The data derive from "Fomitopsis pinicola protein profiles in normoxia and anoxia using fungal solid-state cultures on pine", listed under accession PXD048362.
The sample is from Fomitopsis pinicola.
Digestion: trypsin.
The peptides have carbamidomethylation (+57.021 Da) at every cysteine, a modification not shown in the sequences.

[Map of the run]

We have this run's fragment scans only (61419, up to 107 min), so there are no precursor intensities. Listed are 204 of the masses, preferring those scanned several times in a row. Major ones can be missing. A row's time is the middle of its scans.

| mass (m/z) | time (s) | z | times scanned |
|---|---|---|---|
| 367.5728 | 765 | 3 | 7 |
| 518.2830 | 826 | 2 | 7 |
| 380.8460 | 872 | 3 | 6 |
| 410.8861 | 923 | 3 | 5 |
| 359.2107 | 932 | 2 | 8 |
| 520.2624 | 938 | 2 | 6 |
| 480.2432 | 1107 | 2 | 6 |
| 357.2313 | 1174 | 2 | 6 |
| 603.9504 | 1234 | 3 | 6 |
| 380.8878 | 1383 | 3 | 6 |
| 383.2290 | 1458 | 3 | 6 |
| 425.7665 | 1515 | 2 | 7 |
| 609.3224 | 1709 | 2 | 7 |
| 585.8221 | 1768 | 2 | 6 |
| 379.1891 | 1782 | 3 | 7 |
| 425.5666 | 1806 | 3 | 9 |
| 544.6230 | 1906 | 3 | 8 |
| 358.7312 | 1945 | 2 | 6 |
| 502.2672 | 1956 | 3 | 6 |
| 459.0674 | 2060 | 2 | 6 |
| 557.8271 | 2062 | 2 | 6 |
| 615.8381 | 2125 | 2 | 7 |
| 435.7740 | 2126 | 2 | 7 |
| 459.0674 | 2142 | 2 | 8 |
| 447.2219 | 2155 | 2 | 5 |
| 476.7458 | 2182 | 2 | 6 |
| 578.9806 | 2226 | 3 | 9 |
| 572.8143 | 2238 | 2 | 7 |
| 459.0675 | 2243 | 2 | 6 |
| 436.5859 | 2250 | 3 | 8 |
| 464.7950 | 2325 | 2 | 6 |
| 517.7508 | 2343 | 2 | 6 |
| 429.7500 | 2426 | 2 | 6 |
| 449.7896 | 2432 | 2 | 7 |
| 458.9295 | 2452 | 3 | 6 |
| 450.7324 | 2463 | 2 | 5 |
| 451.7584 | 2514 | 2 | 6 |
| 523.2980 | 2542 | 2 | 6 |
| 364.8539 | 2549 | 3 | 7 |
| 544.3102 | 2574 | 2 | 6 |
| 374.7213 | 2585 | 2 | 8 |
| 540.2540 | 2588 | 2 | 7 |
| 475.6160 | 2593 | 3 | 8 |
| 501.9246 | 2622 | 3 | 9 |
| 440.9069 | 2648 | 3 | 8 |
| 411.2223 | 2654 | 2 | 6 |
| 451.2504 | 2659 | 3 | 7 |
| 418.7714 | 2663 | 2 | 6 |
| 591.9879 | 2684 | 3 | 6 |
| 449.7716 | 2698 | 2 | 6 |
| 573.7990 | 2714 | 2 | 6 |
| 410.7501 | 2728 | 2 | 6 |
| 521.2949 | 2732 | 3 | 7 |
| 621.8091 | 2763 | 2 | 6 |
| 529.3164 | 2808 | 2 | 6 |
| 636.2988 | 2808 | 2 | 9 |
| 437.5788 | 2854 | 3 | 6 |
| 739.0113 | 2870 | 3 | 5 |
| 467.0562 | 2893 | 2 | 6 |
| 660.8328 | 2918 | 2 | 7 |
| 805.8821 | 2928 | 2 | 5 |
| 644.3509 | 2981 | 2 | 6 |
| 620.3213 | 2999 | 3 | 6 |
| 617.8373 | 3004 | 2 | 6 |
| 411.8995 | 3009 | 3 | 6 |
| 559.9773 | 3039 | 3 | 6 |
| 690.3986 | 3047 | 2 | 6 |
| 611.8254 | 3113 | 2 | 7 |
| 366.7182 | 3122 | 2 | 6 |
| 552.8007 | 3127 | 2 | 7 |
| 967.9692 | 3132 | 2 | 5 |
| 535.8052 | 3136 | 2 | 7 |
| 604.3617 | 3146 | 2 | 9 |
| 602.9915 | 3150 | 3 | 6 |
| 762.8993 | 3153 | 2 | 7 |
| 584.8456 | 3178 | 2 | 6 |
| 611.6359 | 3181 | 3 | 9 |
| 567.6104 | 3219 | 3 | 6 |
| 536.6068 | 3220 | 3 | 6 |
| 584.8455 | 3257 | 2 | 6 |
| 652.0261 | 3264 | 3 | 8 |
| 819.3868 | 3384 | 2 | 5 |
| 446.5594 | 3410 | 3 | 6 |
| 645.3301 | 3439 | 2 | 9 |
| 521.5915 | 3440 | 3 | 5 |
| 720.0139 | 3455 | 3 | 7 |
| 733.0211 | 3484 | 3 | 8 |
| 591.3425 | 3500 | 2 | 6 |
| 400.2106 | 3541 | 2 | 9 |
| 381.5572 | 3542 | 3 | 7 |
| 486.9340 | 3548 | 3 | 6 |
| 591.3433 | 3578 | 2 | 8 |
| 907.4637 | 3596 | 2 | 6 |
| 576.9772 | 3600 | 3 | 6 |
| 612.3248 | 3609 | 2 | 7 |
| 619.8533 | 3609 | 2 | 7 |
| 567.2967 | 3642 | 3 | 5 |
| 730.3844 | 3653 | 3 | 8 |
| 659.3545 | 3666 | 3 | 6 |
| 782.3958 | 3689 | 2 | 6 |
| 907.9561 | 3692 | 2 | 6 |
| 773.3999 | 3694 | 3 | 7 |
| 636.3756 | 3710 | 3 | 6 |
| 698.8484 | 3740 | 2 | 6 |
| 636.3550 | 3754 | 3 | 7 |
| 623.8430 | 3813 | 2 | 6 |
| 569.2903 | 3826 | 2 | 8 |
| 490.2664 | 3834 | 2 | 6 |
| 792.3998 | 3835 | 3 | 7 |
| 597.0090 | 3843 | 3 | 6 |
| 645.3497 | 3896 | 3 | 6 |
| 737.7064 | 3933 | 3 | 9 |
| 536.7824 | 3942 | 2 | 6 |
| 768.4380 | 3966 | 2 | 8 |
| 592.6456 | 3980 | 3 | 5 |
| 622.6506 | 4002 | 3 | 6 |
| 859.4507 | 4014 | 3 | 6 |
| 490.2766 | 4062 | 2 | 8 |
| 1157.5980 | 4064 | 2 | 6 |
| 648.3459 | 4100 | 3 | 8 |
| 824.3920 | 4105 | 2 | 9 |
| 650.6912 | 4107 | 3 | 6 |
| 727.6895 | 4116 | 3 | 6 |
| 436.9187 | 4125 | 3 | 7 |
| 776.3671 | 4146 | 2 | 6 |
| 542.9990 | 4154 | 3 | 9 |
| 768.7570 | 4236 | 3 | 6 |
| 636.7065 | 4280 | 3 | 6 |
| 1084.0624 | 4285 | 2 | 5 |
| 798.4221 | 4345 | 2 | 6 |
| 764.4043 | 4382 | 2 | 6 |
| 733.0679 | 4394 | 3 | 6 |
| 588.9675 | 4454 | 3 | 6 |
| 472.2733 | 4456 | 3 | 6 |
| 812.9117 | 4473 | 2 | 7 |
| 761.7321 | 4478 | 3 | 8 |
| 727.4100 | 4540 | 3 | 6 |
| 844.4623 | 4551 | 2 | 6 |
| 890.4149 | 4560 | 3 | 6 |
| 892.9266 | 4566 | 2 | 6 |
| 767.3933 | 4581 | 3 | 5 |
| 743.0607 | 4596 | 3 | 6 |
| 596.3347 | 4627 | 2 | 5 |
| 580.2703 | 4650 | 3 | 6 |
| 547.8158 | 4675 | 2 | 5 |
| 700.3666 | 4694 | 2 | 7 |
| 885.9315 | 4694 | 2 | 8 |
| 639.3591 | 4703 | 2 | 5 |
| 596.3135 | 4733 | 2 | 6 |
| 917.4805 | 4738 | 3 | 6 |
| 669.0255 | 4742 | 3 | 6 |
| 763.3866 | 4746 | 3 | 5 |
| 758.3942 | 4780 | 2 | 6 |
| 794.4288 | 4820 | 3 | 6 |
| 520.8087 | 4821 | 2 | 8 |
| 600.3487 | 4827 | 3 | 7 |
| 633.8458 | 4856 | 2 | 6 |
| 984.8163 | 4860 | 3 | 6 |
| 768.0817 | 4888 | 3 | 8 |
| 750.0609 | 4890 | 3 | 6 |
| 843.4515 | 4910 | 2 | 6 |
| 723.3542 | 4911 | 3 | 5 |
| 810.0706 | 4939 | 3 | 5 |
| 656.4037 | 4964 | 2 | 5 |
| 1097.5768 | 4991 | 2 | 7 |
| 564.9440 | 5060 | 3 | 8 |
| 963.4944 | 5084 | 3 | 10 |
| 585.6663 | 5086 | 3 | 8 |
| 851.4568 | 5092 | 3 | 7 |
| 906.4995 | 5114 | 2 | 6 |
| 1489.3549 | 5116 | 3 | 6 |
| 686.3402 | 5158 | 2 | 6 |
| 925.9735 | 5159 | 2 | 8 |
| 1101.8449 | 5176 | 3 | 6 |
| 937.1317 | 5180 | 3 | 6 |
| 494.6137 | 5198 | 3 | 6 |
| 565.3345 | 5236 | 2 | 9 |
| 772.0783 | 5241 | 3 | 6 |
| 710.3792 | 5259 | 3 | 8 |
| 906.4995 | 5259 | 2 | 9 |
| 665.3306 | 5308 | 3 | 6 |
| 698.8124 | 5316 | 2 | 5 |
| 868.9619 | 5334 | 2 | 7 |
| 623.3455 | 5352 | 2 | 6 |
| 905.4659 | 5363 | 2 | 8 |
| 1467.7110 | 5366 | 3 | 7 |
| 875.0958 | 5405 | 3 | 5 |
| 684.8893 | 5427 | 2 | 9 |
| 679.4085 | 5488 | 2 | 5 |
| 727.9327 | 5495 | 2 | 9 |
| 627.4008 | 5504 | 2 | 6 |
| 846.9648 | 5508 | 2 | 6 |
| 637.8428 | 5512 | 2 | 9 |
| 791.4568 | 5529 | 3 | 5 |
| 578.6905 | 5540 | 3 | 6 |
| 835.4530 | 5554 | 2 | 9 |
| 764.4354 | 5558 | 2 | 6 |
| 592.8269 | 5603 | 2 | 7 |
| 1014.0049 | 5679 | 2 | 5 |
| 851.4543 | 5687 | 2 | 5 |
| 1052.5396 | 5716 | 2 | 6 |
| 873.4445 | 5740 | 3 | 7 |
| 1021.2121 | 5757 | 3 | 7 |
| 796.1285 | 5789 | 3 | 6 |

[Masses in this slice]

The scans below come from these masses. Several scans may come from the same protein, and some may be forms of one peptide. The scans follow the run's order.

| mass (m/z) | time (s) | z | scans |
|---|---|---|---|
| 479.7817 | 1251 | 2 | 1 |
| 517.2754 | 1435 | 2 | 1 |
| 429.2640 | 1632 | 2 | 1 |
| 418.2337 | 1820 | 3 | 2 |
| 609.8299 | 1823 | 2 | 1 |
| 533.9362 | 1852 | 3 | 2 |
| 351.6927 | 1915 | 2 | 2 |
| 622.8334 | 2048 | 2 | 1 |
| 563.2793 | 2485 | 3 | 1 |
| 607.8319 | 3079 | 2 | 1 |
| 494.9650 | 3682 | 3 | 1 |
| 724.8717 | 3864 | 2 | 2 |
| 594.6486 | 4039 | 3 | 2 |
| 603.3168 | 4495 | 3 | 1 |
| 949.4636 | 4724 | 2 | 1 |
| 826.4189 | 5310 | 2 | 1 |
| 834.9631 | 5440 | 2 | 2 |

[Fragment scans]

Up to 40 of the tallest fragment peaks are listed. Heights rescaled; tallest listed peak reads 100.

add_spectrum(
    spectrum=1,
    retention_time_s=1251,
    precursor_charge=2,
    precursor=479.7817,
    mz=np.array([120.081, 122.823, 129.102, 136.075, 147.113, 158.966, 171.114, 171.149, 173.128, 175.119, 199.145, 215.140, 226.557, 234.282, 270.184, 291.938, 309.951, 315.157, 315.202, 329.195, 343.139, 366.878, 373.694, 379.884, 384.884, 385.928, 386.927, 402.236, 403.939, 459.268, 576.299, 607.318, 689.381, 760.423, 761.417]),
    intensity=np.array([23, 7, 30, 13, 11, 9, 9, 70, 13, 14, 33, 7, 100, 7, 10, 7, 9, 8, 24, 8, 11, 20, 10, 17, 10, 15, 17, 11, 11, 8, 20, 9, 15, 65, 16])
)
Proposed peptide: VVALSSSPAK
Est. probability: 99%
Lower-ranked matches: n/a
From: GroES-like protein (DAEQUDRAFT_732296, A0A165LR07, Daedalea quercina)
Peaks accounted for:
129.102  y1-H2O
147.113  y1
171.149  a2
199.145  b2
270.184  b3
315.202  y3
402.236  y4
576.299  y6
689.381  y7
760.423  y8

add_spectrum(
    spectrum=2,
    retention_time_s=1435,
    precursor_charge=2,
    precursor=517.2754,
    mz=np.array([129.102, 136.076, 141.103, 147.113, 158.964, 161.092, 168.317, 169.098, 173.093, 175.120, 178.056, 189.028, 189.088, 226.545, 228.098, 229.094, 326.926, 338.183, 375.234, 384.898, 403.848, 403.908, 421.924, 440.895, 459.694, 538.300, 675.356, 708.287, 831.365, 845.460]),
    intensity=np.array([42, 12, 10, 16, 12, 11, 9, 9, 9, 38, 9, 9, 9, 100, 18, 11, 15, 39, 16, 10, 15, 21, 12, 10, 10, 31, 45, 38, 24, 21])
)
Proposed peptide: STGLHYSLR
Est. probability: 99%
Lower-ranked matches: n/a
From: Phospholipid/glycerol acyltransferase domain-containing protein (FOMPIDRAFT_1058014, S8FSL2, Fomitopsis schrenkii)
Peaks accounted for:
136.076  imm Y
161.092  a2
175.120  y1
189.088  b2
228.098  b3-H2O
338.183  y5(2+)
375.234  y3
538.300  y4
675.356  y5
845.460  y7

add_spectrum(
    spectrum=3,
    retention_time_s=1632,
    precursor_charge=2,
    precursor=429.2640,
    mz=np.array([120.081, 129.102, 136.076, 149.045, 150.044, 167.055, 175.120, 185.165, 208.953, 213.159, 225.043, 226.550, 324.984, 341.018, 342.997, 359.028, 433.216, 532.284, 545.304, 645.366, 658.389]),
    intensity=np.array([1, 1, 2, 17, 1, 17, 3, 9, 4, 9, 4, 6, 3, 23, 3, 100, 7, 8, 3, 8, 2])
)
Proposed peptide: VLIVGSGGR
Est. probability: 98%
Lower-ranked matches: n/a
From: ATP-grasp domain-containing protein (FOMPIDRAFT_50734, S8EG10, Fomitopsis schrenkii)
Peaks accounted for:
175.120  y1
185.165  a2
213.159  b2
433.216  y5
532.284  y6
645.366  y7

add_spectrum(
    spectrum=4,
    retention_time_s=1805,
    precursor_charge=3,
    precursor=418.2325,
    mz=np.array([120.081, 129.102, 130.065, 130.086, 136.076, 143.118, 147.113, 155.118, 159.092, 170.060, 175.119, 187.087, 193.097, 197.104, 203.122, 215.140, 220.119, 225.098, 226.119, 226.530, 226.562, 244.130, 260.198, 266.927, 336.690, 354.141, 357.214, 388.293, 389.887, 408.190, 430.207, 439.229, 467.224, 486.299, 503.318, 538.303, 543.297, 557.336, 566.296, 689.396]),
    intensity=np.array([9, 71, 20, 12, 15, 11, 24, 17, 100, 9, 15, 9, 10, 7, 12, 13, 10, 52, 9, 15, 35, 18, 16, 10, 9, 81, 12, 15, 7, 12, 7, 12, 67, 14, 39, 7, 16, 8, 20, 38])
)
Proposed peptide: VMAVSAHAPTLR
Est. probability: 90%
Lower-ranked matches: n/a
From: ATP-grasp domain-containing protein (FOMPIDRAFT_50734, S8EG10, Fomitopsis schrenkii)
Peaks accounted for:
175.119  y1
203.122  a2
486.299  y4
557.336  y5
Probable co-eluting peptide: SHELVWDKIK (3+, m/z 418.90): y1 147.113, b2 225.098, y2 260.198, b3 354.141, y3 388.293, b4 467.224, y4 503.318, b5 566.296, y5 689.396

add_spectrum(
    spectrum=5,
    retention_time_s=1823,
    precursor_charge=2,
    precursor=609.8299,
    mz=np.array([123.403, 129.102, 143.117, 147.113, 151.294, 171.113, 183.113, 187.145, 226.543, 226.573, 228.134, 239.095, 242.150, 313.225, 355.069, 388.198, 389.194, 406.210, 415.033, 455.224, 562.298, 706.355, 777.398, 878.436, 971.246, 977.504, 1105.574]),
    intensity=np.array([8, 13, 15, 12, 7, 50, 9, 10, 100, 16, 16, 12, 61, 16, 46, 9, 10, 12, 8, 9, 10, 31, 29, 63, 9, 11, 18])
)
Proposed peptide: IGAVTAGSGVQMK
Est. probability: 99%
Lower-ranked matches: n/a
From: ATP-grasp domain-containing protein (FOMPIDRAFT_50734, S8EG10, Fomitopsis schrenkii)
Peaks accounted for:
129.102  y1-H2O
143.117  a2
147.113  y1
171.113  b2
228.134  int. VQ
242.150  b3
388.198  y3-H2O
389.194  y8(2+)
406.210  y3
562.298  y5
706.355  y7
777.398  y8
878.436  y9
977.504  y10
1105.574  y12

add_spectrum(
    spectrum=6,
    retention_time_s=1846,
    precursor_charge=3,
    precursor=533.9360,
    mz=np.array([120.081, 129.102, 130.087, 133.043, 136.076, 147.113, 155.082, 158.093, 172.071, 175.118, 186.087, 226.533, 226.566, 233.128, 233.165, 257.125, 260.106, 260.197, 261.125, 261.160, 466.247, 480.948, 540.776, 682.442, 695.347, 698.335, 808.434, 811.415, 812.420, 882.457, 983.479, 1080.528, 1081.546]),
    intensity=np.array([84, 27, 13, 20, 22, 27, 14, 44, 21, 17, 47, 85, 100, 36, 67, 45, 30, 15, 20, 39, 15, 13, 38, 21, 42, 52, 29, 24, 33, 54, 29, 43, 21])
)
Proposed peptide: IFVCPGNGGTAHELK
Est. probability: 90%
Lower-ranked matches: n/a
From: ATP-grasp domain-containing protein (FOMPIDRAFT_50734, S8EG10, Fomitopsis schrenkii)
Peaks accounted for:
120.081  imm F
129.102  y1-H2O
130.087  y1-NH3
133.043  imm C(cam)
147.113  y1
233.165  a2
260.197  y2
261.160  b2
540.776  y11(2+)
812.420  y8

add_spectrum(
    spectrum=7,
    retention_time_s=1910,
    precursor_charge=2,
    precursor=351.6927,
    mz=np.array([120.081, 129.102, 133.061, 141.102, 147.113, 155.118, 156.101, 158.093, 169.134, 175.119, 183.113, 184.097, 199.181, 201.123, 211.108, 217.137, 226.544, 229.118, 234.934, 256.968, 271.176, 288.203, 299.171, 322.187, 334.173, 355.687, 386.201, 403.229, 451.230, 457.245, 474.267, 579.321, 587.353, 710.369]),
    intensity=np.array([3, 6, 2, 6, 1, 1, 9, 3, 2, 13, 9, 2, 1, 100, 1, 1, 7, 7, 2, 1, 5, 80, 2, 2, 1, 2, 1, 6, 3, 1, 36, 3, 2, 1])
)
Proposed peptide: LDAAQGK
Est. probability: 85%
Lower-ranked matches: n/a
From: Amidohydrolase-related domain-containing protein (DAEQUDRAFT_662315, A0A165TGL4, Daedalea quercina)
Peaks accounted for:
129.102  y1-H2O
147.113  y1
201.123  a2
211.108  b2-H2O
229.118  b2
386.201  y4-NH3
403.229  y4
457.245  y5-NH3
474.267  y5

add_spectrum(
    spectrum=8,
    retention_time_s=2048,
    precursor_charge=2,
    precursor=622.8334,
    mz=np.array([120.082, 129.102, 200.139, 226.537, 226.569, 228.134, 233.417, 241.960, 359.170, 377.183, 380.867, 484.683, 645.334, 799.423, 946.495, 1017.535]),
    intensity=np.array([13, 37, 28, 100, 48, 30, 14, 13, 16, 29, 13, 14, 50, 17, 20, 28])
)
Proposed peptide: NLASTLPGGTGTR
Est. probability: 90%
Lower-ranked matches: n/a
From: ATP-dependent RNA helicase (FOMPIDRAFT_1025034, S8DXQ9, Fomitopsis schrenkii)
Peaks accounted for:
200.139  a2
228.134  b2
645.334  y7
946.495  y10
1017.535  y11

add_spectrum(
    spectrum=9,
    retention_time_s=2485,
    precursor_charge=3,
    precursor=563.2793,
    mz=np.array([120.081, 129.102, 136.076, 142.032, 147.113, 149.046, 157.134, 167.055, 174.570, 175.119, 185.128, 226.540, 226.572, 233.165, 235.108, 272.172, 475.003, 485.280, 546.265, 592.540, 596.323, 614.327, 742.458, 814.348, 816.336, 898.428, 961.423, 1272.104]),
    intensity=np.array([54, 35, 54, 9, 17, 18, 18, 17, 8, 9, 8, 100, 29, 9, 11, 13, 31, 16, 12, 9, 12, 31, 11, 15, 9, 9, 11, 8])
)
Proposed peptide: GM(+15.99)SHITGGGFIENVPR
Est. probability: 90%
Lower-ranked matches: n/a
From: ATP-grasp domain-containing protein (FOMPIDRAFT_50734, S8EG10, Fomitopsis schrenkii)
Peaks accounted for:
120.081  imm F
175.119  y1
272.172  y2
485.280  y4
596.323  y5-H2O
614.327  y5
814.348  b9
961.423  b10

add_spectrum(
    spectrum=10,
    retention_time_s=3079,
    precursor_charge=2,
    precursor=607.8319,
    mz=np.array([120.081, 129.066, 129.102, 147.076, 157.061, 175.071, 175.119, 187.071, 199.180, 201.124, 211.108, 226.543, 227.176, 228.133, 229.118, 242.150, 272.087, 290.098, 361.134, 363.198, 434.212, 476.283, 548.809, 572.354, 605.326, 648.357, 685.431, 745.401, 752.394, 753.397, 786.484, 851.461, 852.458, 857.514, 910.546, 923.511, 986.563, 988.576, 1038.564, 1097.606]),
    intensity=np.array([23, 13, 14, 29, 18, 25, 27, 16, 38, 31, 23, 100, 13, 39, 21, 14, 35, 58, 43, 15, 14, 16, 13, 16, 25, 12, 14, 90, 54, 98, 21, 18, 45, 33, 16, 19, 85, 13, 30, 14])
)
Proposed peptide: EVLQPTIAGMR
Est. probability: 70%
Lower-ranked matches: n/a
From: ATP-grasp domain-containing protein (FOMPIDRAFT_50734, S8EG10, Fomitopsis schrenkii), if the peptide is right
Peaks accounted for:
175.119  y1
201.124  a2
211.108  b2-H2O
229.118  b2
242.150  int. IAG
434.212  y4
648.357  y6
745.401  y7
986.563  y9
Probable co-eluting peptide: SSDAVFELSTR (2+, m/z 606.30): b2 175.071, b3 290.098, b4 361.134, y3 363.198, y4 476.283, y5 605.326, y6 752.394, y7 851.461

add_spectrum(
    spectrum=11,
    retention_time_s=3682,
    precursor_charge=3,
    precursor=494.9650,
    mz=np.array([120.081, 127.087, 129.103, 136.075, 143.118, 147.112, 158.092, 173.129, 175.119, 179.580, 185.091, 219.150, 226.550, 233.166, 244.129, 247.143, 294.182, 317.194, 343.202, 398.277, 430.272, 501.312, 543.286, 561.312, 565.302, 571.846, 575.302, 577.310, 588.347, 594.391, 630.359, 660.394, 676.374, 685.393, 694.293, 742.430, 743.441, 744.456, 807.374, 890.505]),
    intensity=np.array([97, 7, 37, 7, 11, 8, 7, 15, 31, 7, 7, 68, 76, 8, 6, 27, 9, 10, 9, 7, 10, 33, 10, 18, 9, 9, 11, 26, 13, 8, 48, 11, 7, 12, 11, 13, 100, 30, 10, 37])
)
Proposed peptide: KVGIPVFGPSALAAR
Est. probability: 99%
Lower-ranked matches: n/a
From: ATP-grasp domain-containing protein (FOMPIDRAFT_50734, S8EG10, Fomitopsis schrenkii)
Peaks accounted for:
120.081  imm F
158.092  y1-NH3
175.119  y1
317.194  y3
343.202  y7(2+)
398.277  b4
430.272  y4
501.312  y5
588.347  y6
594.391  b6
685.393  y7
742.430  y8

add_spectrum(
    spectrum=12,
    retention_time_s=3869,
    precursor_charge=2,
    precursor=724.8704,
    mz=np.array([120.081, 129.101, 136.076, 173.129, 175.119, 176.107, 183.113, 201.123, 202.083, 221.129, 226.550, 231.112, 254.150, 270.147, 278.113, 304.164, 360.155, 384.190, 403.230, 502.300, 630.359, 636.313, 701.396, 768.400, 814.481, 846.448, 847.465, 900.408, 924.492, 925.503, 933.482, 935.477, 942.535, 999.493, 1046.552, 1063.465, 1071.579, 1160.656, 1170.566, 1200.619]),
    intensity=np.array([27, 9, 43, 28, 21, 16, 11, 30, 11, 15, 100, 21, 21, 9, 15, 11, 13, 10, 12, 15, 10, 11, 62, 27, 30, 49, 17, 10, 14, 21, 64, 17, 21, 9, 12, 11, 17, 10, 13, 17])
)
Proposed peptide: FTEEQIAQVVER
Est. probability: 99%
Lower-ranked matches: n/a
From: Phospholipid/glycerol acyltransferase domain-containing protein (FOMPIDRAFT_1058014, S8FSL2, Fomitopsis schrenkii)
Peaks accounted for:
120.081  imm F
175.119  y1
221.129  a2
231.112  b2-H2O
304.164  y2
360.155  b3-H2O
403.230  y3
502.300  y4
630.359  y5
701.396  y6
814.481  y7
925.503  y8-NH3
942.535  y8
1071.579  y9
1200.619  y10

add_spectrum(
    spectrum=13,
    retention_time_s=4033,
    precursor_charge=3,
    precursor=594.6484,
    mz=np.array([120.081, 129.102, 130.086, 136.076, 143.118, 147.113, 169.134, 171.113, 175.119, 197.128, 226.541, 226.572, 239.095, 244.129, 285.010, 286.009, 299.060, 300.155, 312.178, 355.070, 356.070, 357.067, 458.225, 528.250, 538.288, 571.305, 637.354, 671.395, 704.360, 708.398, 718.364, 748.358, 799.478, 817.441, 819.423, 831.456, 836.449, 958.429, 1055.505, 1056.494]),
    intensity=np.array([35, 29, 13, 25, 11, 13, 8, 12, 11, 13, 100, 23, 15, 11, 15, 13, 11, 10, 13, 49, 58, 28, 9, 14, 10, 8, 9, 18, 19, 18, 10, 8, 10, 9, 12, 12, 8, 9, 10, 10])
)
Proposed peptide: VFKAEEIEQAVEYVK
Est. probability: 99%
Lower-ranked matches: n/a
From: ATP-grasp domain-containing protein (FOMPIDRAFT_50734, S8EG10, Fomitopsis schrenkii)
Peaks accounted for:
120.081  imm F
129.102  y1-H2O
130.086  y1-NH3
136.076  imm Y
147.113  y1
300.155  int. AVE
458.225  int. KAEE
538.288  y4
637.354  y5
704.360  b6
708.398  y6
817.441  b7
819.423  y7-NH3
836.449  y7

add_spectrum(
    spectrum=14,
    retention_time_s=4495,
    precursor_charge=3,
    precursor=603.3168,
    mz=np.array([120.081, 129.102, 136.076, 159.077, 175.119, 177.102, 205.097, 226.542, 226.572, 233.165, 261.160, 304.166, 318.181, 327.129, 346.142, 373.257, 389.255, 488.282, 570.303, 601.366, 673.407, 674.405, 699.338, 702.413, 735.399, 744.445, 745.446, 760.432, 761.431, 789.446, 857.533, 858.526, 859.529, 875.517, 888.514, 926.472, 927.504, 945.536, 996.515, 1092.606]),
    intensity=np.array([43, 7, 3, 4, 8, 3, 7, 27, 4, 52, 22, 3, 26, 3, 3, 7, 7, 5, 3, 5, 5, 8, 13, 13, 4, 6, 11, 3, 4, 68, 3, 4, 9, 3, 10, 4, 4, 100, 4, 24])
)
Proposed peptide: RVGADAEIGGFGGVFDLK
Est. probability: 90%
Lower-ranked matches: n/a
From: ATP-grasp domain-containing protein (FOMPIDRAFT_50734, S8EG10, Fomitopsis schrenkii)
Peaks accounted for:
120.081  b2-NH3(2+)
129.102  y1-H2O
570.303  b6
699.338  b7
735.399  y7
926.472  b10
996.515  y10
Probable co-eluting peptide: IFGVSTLDVVR (2+, m/z 603.35): y1 175.119, b2 261.160, b3 318.181, y3 373.257, y4 488.282, y5 601.366, y6 702.413, y7 789.446, y8 888.514, y9 945.536, y10 1092.606

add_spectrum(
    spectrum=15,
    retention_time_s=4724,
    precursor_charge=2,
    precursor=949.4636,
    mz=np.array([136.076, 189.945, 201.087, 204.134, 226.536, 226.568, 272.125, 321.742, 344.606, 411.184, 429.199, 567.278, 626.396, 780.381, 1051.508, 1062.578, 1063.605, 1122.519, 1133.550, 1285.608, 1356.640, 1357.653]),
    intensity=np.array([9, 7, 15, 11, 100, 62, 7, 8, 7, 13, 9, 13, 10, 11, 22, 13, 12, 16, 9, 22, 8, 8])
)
Proposed peptide: EALDLAYAGVDNVSFEGK
Est. probability: 90%
Lower-ranked matches: n/a
From: ATP-grasp domain-containing protein (FOMPIDRAFT_50734, S8EG10, Fomitopsis schrenkii)
Peaks accounted for:
136.076  imm Y
201.087  b2
204.134  y2
272.125  int. GVD
411.184  b4-H2O
429.199  b4
567.278  y5
780.381  y7
1051.508  y10
1285.608  y12
1356.640  y13
1357.653  y13 13C

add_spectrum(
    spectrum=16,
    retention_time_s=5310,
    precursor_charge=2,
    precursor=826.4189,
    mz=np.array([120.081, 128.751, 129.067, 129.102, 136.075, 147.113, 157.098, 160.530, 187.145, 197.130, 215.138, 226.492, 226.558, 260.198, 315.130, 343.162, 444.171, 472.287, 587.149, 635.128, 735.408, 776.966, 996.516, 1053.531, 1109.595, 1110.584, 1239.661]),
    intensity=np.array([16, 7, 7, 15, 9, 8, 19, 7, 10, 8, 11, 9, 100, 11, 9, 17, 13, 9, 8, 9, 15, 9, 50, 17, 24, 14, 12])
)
Proposed peptide: VGADAEIGGFGGVFDLK
Est. probability: 90%
Lower-ranked matches: n/a
From: ATP-grasp domain-containing protein (FOMPIDRAFT_50734, S8EG10, Fomitopsis schrenkii)
Peaks accounted for:
120.081  imm F
129.102  a2
147.113  y1
157.098  b2
260.198  y2
315.130  int. GADA
343.162  b4
735.408  y7
996.516  y10
1109.595  y11

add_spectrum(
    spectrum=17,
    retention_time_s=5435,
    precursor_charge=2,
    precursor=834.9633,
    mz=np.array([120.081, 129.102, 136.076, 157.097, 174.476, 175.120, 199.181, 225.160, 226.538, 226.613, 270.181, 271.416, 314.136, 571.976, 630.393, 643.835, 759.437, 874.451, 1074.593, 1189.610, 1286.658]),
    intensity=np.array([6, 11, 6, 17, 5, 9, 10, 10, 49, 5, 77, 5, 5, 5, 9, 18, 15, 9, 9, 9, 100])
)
Proposed peptide: GVLIPDTVDEAITGLR
Est. probability: 99%
Lower-ranked matches: n/a
From: ATP-grasp domain-containing protein (FOMPIDRAFT_50734, S8EG10, Fomitopsis schrenkii)
Peaks accounted for:
129.102  a2
157.097  b2
175.120  y1
270.181  b3
314.136  int. PDT
630.393  y6
643.835  y12(2+)
759.437  y7
1074.593  y10
1189.610  y11
1286.658  y12

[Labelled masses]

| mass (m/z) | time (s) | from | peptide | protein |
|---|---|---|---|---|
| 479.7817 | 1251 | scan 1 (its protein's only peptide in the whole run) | VVALSSSPAK | GroES-like protein (A0A165LR07) (rests on one peptide) |
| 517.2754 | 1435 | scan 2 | STGLHYSLR | Phospholipid/glycerol acyltransferase domain-containing protein (S8FSL2) |
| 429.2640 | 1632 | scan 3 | VLIVGSGGR | ATP-grasp domain-containing protein (S8EG10) |
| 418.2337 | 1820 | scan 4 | VMAVSAHAPTLR | ATP-grasp domain-containing protein (S8EG10) |
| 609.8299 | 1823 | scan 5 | IGAVTAGSGVQMK | ATP-grasp domain-containing protein (S8EG10) |
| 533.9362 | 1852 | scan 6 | IFVCPGNGGTAHELK | ATP-grasp domain-containing protein (S8EG10) |
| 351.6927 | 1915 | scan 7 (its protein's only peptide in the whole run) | LDAAQGK | Amidohydrolase-related domain-containing protein (A0A165TGL4) (rests on one peptide) |
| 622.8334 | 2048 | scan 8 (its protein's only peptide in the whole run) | NLASTLPGGTGTR | ATP-dependent RNA helicase (S8DXQ9) (rests on one peptide) |
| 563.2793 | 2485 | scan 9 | GM(+15.99)SHITGGGFIENVPR | ATP-grasp domain-containing protein (S8EG10) |
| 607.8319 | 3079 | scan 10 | EVLQPTIAGMR (uncertain) | ATP-grasp domain-containing protein (S8EG10), if the peptide is right |
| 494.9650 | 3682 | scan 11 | KVGIPVFGPSALAAR | ATP-grasp domain-containing protein (S8EG10) |
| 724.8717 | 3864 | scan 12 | FTEEQIAQVVER | Phospholipid/glycerol acyltransferase domain-containing protein (S8FSL2) |
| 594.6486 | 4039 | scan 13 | VFKAEEIEQAVEYVK | ATP-grasp domain-containing protein (S8EG10) |
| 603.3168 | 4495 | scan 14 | RVGADAEIGGFGGVFDLK | ATP-grasp domain-containing protein (S8EG10) |
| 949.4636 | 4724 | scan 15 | EALDLAYAGVDNVSFEGK | ATP-grasp domain-containing protein (S8EG10) |
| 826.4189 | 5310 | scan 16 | VGADAEIGGFGGVFDLK | ATP-grasp domain-containing protein (S8EG10) |
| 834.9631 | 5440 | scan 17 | GVLIPDTVDEAITGLR | ATP-grasp domain-containing protein (S8EG10) |

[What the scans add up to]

- Scans 2 and 12: 2 peptides of Phospholipid/glycerol acyltransferase domain-containing protein (FOMPIDRAFT_1058014, S8FSL2, Fomitopsis schrenkii). These scans cover residues 102-113 and 250-258 of its 416 residues.
- Scans 3, 4, 5, 6, 9, 11, 13, 14, 15, 16 and 17: 11 peptides of ATP-grasp domain-containing protein (FOMPIDRAFT_50734, S8EG10, Fomitopsis schrenkii). These scans cover residues 5-13, 30-44, 88-102, 126-140, 158-173, 386-415, 463-480, 675-690 and 762-774 of its 781 residues. Scan 10 may belong here too.